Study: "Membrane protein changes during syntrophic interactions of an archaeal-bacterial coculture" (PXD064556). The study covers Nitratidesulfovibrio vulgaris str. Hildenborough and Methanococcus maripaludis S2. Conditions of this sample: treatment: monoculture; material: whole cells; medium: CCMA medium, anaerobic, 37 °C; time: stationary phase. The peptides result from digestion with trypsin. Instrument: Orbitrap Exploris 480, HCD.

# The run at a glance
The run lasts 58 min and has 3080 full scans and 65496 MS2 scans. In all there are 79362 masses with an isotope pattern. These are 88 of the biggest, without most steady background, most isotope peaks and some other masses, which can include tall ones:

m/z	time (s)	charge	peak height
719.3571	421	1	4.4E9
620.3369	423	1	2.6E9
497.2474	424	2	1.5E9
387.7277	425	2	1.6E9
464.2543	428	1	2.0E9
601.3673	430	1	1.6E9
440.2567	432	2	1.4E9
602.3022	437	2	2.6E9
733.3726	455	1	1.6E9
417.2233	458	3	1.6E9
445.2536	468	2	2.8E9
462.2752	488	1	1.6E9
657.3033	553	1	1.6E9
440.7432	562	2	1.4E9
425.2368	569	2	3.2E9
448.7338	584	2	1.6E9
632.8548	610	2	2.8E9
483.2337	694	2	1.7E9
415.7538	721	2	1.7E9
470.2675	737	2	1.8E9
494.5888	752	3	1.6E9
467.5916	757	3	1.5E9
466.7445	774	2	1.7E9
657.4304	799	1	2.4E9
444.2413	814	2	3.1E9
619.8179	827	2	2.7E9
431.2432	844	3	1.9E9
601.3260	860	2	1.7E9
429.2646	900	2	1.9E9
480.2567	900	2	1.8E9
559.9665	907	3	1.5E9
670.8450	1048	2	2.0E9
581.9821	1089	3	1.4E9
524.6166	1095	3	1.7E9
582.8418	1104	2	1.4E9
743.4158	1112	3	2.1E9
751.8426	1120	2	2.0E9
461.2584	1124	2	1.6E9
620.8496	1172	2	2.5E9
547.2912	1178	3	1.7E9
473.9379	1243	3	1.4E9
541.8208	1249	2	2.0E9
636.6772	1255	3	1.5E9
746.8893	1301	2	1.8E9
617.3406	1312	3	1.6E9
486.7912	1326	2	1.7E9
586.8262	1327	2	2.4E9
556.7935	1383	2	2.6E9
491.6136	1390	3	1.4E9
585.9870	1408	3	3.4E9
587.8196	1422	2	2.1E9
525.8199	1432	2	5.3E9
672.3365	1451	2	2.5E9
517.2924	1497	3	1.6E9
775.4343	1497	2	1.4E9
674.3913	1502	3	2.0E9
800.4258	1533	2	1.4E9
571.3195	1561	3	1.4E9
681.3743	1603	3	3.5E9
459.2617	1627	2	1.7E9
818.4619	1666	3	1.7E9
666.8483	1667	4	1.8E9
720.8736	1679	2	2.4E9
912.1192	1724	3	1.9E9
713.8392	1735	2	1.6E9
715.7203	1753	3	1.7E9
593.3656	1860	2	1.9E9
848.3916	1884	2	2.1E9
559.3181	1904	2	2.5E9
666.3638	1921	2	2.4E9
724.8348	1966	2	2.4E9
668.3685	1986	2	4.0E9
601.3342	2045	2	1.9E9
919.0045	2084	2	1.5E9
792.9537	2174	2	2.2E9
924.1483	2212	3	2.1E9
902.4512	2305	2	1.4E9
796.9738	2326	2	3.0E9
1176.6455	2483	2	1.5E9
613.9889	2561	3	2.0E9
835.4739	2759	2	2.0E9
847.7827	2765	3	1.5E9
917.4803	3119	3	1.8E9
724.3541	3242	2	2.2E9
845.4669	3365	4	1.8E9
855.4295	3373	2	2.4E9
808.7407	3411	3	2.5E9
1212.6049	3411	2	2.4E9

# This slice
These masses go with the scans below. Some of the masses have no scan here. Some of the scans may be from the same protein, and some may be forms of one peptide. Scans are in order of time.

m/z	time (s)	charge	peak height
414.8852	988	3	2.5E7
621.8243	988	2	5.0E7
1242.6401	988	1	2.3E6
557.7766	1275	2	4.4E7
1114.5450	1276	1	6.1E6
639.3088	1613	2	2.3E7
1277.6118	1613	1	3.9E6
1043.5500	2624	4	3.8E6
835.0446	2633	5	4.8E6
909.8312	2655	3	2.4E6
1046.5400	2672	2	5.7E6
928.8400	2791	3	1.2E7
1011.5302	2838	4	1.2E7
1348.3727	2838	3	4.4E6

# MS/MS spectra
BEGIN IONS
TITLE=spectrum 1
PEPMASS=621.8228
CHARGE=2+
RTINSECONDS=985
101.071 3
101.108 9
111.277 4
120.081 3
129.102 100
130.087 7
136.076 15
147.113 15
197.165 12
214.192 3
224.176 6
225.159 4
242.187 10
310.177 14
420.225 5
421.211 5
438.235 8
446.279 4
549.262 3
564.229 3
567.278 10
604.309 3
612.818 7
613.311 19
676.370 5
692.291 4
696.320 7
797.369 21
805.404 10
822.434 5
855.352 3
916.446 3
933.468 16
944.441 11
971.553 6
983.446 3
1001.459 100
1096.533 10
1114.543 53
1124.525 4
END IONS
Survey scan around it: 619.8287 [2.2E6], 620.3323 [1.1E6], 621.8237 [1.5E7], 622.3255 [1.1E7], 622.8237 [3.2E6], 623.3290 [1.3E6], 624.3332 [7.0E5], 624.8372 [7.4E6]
Peptide call: KLGFTEEQYK, 99%
Protein: Hydroxymethylglutaryl-CoA synthase (MMP1211, Q6LXY3)
Peak labels:
y1: 147.113
y2: 310.177
y3: 438.235
y4: 567.278
y5: 696.320
y6: 797.369
y7: 944.441
y8: 1001.459
y9: 1114.543
b2: 242.187
b4: 446.279
b6: 676.370
b7: 805.404
b8: 933.468
b9: 1096.533
y1-H2O: 129.102
y1-NH3: 130.087
y3-H2O: 420.225
y3-NH3: 421.211
y4-H2O: 549.262
y8-H2O: 983.446
b2-H2O: 224.176
b2-NH3: 225.159
b8-NH3: 916.446
a1: 101.108
a2: 214.192
precursor-H2O²⁺: 612.818
precursor-NH3²⁺: 613.311
Q immonium: 101.071
F immonium: 120.081
Y immonium: 136.076

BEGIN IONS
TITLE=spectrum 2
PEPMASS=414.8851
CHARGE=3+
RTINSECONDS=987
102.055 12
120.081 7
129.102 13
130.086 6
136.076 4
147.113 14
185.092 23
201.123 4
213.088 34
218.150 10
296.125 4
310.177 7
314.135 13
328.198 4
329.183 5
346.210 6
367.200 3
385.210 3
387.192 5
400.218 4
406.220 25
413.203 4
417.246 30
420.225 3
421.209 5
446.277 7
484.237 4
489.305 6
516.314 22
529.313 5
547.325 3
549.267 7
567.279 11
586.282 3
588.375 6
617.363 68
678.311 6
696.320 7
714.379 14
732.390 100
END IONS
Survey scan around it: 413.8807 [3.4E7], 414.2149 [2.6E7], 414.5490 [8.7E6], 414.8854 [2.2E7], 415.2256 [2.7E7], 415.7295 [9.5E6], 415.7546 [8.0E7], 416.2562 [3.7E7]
The same neutral mass as scan 1, at another charge and at about the same time. Shared peaks include scan 1's b4, y1, y2, y4 and y5.
Peptide call: KLGFTEEQYK, 99%
Protein: Hydroxymethylglutaryl-CoA synthase (MMP1211, Q6LXY3)
Peak labels:
y1: 147.113
y2: 310.177
y4: 567.279
y5: 696.320
b4: 446.277
b5: 547.325
y1-H2O: 129.102
y1-NH3: 130.086
y3-H2O: 420.225
y3-NH3: 421.209
y4-H2O: 549.267
y5-H2O: 678.311
b5-H2O: 529.313
E immonium: 102.055
F immonium: 120.081
Y immonium: 136.076

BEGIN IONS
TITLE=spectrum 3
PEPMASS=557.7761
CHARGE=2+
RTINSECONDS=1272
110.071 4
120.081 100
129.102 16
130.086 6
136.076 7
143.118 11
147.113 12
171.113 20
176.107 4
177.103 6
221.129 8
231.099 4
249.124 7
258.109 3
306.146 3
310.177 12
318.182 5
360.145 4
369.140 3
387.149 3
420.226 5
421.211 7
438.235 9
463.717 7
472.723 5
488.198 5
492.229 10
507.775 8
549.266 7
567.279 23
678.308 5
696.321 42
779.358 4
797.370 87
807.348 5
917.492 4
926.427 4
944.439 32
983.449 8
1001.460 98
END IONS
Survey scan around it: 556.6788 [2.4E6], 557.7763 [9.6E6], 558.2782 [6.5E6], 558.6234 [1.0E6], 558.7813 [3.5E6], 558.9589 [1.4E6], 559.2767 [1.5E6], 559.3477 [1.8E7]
Compared with scan 1, the neutral mass is about 128.09 Da lighter. The peaks in common include that scan's y1, y2, y3, y4, y5, y6, y7 and y8. Moved by the same mass: scan 1's b4 to 318.182 (b3 here).
Peptide call: LGFTEEQYK, 99%
Protein: Hydroxymethylglutaryl-CoA synthase (MMP1211, Q6LXY3) (or a close relative)
Peak labels:
y1: 147.113
y2: 310.177
y3: 438.235
y4: 567.279
y5: 696.321
y6: 797.370
y7: 944.439
y7²⁺: 472.723
y8: 1001.460
b2: 171.113
b3: 318.182
y1-H2O: 129.102
y1-NH3: 130.086
y3-H2O: 420.226
y3-NH3: 421.211
y5-H2O: 678.308
y6-H2O: 779.358
y7-H2O: 926.427
y7-H2O²⁺: 463.717
y8-H2O: 983.449
y8-H2O²⁺: 492.229
a2: 143.118
precursor-NH3²⁺: 549.266
internal-FT-CO: 221.129
internal-TE: 231.099
internal-FT: 249.124
internal-EQ: 258.109
internal-GFT: 306.146
internal-EEQ-H2O: 369.140
internal-EEQ: 387.149
internal-TEEQ: 488.198
F immonium: 120.081
Y immonium: 136.076

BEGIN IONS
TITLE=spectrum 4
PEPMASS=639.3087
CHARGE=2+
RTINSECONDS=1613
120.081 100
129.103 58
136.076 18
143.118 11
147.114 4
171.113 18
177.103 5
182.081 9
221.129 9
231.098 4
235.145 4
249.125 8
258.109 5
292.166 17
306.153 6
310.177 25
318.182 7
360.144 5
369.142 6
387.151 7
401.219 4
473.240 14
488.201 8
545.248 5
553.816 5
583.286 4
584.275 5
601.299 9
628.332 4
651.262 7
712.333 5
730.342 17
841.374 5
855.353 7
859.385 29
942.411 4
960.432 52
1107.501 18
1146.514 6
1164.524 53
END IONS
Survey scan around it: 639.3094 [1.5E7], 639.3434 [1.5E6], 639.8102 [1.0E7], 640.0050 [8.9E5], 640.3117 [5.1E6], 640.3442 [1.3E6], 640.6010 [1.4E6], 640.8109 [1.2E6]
Relative to scan 3, the neutral mass is about 163.07 Da heavier. Shared peaks include scan 3's b2 and b3. Shifted by that mass: scan 3's y1 to 310.177 (y2 here), y2 to 473.240 (y3 here), y3 to 601.299 (y4 here), y4 to 730.342 (y5 here), y5 to 859.385 (y6 here).
Peptide call: LGFTEEQYKY, 99%
Protein: Hydroxymethylglutaryl-CoA synthase (MMP1211, Q6LXY3) (or a close relative)
Peak labels:
y1: 182.081
y2: 310.177
y3: 473.240
y4: 601.299
y5: 730.342
y6: 859.385
y7: 960.432
y8: 1107.501
y9: 1164.524
b2: 171.113
b3: 318.182
y2-H2O: 292.166
y4-H2O: 583.286
y4-NH3: 584.275
y5-H2O: 712.333
y6-H2O: 841.374
y8-H2O²⁺: 545.248
y9-H2O: 1146.514
b4-H2O: 401.219
a2: 143.118
internal-FT-CO: 221.129
internal-TE: 231.098
internal-FT: 249.125
internal-EQ: 258.109
internal-TEE: 360.144
internal-EEQ-H2O: 369.142
internal-EEQ: 387.151
internal-TEEQ: 488.201
F immonium: 120.081
Y immonium: 136.076

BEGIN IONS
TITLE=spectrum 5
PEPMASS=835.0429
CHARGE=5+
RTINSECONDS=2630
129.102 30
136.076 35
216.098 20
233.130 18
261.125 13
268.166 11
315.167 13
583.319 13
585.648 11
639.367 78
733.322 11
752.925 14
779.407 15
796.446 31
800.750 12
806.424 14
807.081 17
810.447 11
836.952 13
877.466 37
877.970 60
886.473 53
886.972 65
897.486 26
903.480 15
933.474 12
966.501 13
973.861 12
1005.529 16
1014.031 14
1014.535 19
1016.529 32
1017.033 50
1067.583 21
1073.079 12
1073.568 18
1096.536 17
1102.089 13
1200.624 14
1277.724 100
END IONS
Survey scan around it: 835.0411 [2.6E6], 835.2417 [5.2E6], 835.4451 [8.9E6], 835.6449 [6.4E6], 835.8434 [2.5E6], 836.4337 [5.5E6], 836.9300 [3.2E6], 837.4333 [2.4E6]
Peptide call: KLGFTEEQYKYGLLTPYLGNTYSGAVPLGLSNILDHAK, 90%
Protein: Hydroxymethylglutaryl-CoA synthase (MMP1211, Q6LXY3)
Peak labels:
y5: 583.319
y7: 810.447
y8: 897.486
y10: 1067.583
y12: 1277.724
y12²⁺: 639.367
y15²⁺: 752.925
y16²⁺: 796.446
y17²⁺: 877.970
y17³⁺: 585.648
y20²⁺: 1014.031
y23²⁺: 1200.624
y23³⁺: 800.750
b8: 933.474
b9: 1096.536
b13²⁺: 779.407
b15²⁺: 886.473
b17²⁺: 1016.529
b18²⁺: 1073.079
b21³⁺: 806.424
y1-H2O: 129.102
y20-NH3²⁺: 1005.529
b15-H2O²⁺: 877.466
internal-NT: 216.098
internal-PY-CO: 233.130
internal-PY: 261.125
internal-AVP: 268.166
internal-LSN: 315.167
Y immonium: 136.076
b15²⁺ 13C: 886.972
y20²⁺ 13C: 1014.535
b17²⁺ 13C: 1017.033

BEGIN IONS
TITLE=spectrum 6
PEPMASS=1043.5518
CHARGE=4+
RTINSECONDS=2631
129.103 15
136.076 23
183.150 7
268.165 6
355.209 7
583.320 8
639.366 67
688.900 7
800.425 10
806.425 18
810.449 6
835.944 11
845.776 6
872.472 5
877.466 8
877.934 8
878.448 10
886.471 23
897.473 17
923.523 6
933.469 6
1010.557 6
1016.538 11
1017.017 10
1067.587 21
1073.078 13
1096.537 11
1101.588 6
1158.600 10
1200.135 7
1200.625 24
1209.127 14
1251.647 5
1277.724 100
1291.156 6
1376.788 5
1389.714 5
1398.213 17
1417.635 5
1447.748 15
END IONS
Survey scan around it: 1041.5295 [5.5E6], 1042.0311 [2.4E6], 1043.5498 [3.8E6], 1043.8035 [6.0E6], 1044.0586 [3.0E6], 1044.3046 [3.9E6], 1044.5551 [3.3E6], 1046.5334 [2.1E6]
Same neutral mass as scan 5, in a different charge state and at about the same time. The peaks in common include scan 5's b21³⁺, y5, y7, y8, y10, y12, y12²⁺ and y23²⁺.
Peptide call: KLGFTEEQYKYGLLTPYLGNTYSGAVPLGLSNILDHAK, 90%
Protein: Hydroxymethylglutaryl-CoA synthase (MMP1211, Q6LXY3)
Peak labels:
y3: 355.209
y5: 583.320
y7: 810.449
y8: 897.473
y9: 1010.557
y10: 1067.587
y12: 1277.724
y12²⁺: 639.366
y13: 1376.788
y13²⁺: 688.900
y23²⁺: 1200.625
b8: 933.469
b9: 1096.537
b14²⁺: 835.944
b15²⁺: 886.471
b17²⁺: 1016.538
b18²⁺: 1073.078
b19²⁺: 1101.588
b20²⁺: 1158.600
b21²⁺: 1209.127
b21³⁺: 806.425
b25²⁺: 1398.213
b26²⁺: 1447.748
y1-H2O: 129.103
b15-H2O²⁺: 877.466
b21-H2O²⁺: 1200.135
internal-AVP: 268.165
Y immonium: 136.076

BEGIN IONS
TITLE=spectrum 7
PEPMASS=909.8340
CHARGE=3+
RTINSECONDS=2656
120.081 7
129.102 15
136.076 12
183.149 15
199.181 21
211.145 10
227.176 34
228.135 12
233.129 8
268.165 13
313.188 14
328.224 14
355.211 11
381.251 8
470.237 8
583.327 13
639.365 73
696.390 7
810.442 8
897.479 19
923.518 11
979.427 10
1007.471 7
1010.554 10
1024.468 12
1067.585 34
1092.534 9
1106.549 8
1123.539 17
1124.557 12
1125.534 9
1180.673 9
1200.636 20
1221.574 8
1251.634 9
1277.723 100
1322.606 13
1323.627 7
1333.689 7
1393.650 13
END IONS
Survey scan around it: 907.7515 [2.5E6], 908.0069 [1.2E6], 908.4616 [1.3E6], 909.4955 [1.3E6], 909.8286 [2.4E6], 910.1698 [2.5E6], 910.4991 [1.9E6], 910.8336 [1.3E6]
Against scan 6, this peptide measures about 1443.70 Da lighter. Shared peaks include scan 6's y5, y7, y8, y9, y10, y12, y12²⁺ and y23²⁺.
Peptide call: LLTPYLGNTYSGAVPLGLSNILDHAK, 90%
Protein: Hydroxymethylglutaryl-CoA synthase (MMP1211, Q6LXY3) (or a close relative)
Peak labels:
y3: 355.211
y4: 470.237
y5: 583.327
y7: 810.442
y8: 897.479
y9: 1010.554
y10: 1067.585
y11: 1180.673
y12: 1277.723
y12²⁺: 639.365
y23²⁺: 1200.636
b2: 227.176
b3: 328.224
y1-H2O: 129.102
b13-H2O: 1333.689
a2: 199.181
internal-PL-CO: 183.149
internal-PL: 211.145
internal-NI: 228.135
internal-AVP: 268.165
internal-AVPL: 381.251
Y immonium: 136.076

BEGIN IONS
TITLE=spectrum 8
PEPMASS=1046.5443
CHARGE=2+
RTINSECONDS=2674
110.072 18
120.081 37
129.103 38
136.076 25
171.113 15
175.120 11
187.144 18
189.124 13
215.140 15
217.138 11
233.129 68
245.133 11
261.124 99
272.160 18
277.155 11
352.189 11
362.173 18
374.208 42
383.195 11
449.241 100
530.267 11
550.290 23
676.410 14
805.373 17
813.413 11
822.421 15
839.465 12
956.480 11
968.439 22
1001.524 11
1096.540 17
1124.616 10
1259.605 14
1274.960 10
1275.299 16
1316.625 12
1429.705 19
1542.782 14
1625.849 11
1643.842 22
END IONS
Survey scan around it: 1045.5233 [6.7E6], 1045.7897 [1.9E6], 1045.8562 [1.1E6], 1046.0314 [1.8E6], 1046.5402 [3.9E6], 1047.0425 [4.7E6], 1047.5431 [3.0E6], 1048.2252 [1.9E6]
Peptide call: LGFTEEQYKYGLLTPYLG, 99%
Protein: Hydroxymethylglutaryl-CoA synthase (MMP1211, Q6LXY3) (or a close relative)
Peak labels:
y2: 189.124
y3: 352.189
y4: 449.241
y5: 550.290
b2: 171.113
b7: 805.373
b8: 968.439
b9: 1096.540
b10: 1259.605
b11: 1316.625
b12: 1429.705
b13: 1542.782
b14: 1643.842
b14²⁺: 822.421
b5-H2O: 530.267
b14-H2O: 1625.849
b14-H2O²⁺: 813.413
internal-LT-CO: 187.144
internal-LT: 215.140
internal-PY-CO: 233.129
internal-PY: 261.124
internal-YL: 277.155
internal-TPY: 362.173
internal-PYL: 374.208
F immonium: 120.081
Y immonium: 136.076

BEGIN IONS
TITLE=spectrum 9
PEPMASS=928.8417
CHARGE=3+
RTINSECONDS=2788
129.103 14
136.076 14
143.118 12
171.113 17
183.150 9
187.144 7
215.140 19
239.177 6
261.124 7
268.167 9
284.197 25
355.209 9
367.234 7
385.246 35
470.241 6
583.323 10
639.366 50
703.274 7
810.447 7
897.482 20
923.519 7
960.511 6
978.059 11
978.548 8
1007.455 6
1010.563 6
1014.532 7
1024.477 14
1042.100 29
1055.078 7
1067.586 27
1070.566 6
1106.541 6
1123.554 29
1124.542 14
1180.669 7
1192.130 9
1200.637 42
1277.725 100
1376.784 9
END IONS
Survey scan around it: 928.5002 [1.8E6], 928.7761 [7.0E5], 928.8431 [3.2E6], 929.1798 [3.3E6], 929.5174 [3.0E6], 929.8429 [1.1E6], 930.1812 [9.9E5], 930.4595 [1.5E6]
Compared with scan 7, this peptide measures about 57.02 Da heavier. Shared peaks include that scan's y7, y8, y9, y10, y11, y12, y12²⁺ and y23²⁺. Shifted by that mass: scan 7's b2 to 284.197 (b3 here), b3 to 385.246 (b4 here).
Peptide call: GLLTPYLGNTYSGAVPLGLSNILDHAK, 99%
Protein: Hydroxymethylglutaryl-CoA synthase (MMP1211, Q6LXY3) (or a close relative)
Peak labels:
y3: 355.209
y4: 470.241
y5: 583.323
y7: 810.447
y8: 897.482
y9: 1010.563
y10: 1067.586
y11: 1180.669
y12: 1277.725
y12²⁺: 639.366
y13: 1376.784
y21²⁺: 1070.566
y23²⁺: 1200.637
b2: 171.113
b3: 284.197
b4: 385.246
y1-H2O: 129.103
y23-NH3²⁺: 1192.130
b4-H2O: 367.234
a2: 143.118
internal-LT-CO: 187.144
internal-LT: 215.140
internal-PY: 261.124
internal-AVP: 268.167
Y immonium: 136.076

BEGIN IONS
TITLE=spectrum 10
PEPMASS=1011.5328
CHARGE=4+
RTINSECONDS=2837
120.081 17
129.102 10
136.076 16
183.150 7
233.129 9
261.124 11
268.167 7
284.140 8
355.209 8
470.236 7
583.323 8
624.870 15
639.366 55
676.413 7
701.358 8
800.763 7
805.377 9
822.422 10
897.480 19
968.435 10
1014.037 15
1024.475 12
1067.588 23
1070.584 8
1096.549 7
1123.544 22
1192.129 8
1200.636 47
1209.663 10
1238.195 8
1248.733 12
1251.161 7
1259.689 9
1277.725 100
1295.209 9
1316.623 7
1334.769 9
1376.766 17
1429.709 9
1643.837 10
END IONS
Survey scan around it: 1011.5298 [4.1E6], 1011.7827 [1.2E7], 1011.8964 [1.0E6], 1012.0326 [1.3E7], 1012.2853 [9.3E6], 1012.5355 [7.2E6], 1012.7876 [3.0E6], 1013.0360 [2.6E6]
Compared with scan 6, the neutral mass is about 128.08 Da lighter. Shared peaks include that scan's y3, y5, y8, y10, y12, y12²⁺ and y23²⁺. Moved by the same mass, divided by the ion's charge: that scan's b8 to 805.377 (b7 here), b15²⁺ to 822.422 (b14²⁺ here).
Peptide call: LGFTEEQYKYGLLTPYLGNTYSGAVPLGLSNILDHAK, 90%
Protein: Hydroxymethylglutaryl-CoA synthase (MMP1211, Q6LXY3) (or a close relative)
Peak labels:
y3: 355.209
y4: 470.236
y5: 583.323
y8: 897.480
y10: 1067.588
y12: 1277.725
y12²⁺: 639.366
y20²⁺: 1014.037
y21²⁺: 1070.584
y23²⁺: 1200.636
y23³⁺: 800.763
y24²⁺: 1251.161
b7: 805.377
b8: 968.435
b11: 1316.623
b12: 1429.709
b14: 1643.837
b14²⁺: 822.422
y1-H2O: 129.102
y23-NH3²⁺: 1192.129
internal-PY-CO: 233.129
internal-PY: 261.124
internal-AVP: 268.167
F immonium: 120.081
Y immonium: 136.076

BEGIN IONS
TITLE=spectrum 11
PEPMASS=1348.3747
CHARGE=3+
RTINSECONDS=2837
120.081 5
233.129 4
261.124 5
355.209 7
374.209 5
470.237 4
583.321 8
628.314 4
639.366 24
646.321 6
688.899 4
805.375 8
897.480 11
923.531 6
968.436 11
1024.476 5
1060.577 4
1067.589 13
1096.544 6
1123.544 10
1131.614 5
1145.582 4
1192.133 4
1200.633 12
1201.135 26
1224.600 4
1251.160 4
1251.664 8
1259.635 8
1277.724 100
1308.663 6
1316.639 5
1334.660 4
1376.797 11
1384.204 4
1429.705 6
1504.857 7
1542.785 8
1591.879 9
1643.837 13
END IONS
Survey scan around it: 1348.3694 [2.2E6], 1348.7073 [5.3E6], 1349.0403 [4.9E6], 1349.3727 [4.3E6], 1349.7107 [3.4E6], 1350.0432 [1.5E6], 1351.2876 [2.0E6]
The same neutral mass as scan 10, at another charge and at about the same time. Shared peaks include that scan's y4, y5, y8, y10, y12, y12²⁺, y23²⁺ and y24²⁺.
Peptide call: LGFTEEQYKYGLLTPYLGNTYSGAVPLGLSNILDHAK, 90%
Protein: Hydroxymethylglutaryl-CoA synthase (MMP1211, Q6LXY3) (or a close relative)
Peak labels:
y3: 355.209
y4: 470.237
y5: 583.321
y8: 897.480
y10: 1067.589
y12: 1277.724
y12²⁺: 639.366
y13: 1376.797
y13²⁺: 688.899
y15: 1504.857
y16: 1591.879
y23²⁺: 1200.633
y24²⁺: 1251.160
b7: 805.375
b8: 968.436
b9: 1096.544
b12: 1429.705
b13: 1542.785
b14: 1643.837
y23-NH3²⁺: 1192.133
internal-PY-CO: 233.129
internal-PY: 261.124
internal-PYL: 374.209
internal-PYLGNT: 646.321
F immonium: 120.081
y23²⁺ 13C: 1201.135
y24²⁺ 13C: 1251.664

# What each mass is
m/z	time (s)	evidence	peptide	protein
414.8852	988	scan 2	KLGFTEEQYK	MMP1211
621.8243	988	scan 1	KLGFTEEQYK	MMP1211
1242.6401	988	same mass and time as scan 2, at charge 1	KLGFTEEQYK	MMP1211
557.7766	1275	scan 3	LGFTEEQYK	MMP1211 (or a close relative)
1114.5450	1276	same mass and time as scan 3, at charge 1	LGFTEEQYK	MMP1211 (or a close relative)
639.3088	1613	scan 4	LGFTEEQYKY	MMP1211 (or a close relative)
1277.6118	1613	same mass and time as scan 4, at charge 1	LGFTEEQYKY	MMP1211 (or a close relative)
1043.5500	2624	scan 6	KLGFTEEQYKYGLLTPYLGNTYSGAVPLGLSNILDHAK	MMP1211
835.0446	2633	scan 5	KLGFTEEQYKYGLLTPYLGNTYSGAVPLGLSNILDHAK	MMP1211
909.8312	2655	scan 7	LLTPYLGNTYSGAVPLGLSNILDHAK	MMP1211 (or a close relative)
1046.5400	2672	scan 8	LGFTEEQYKYGLLTPYLG	MMP1211 (or a close relative)
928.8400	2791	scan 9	GLLTPYLGNTYSGAVPLGLSNILDHAK	MMP1211 (or a close relative)
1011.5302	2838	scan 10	LGFTEEQYKYGLLTPYLGNTYSGAVPLGLSNILDHAK	MMP1211 (or a close relative)
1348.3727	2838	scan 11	LGFTEEQYKYGLLTPYLGNTYSGAVPLGLSNILDHAK	MMP1211 (or a close relative)

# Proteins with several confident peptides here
- Scans 1, 2, 3, 4, 5, 6, 7, 8, 9, 10 and 11: 8 peptides of Hydroxymethylglutaryl-CoA synthase (MMP1211, Q6LXY3). These scans cover residues 251-288 of its 349 residues. 6 of the peptides could also come from a close relative.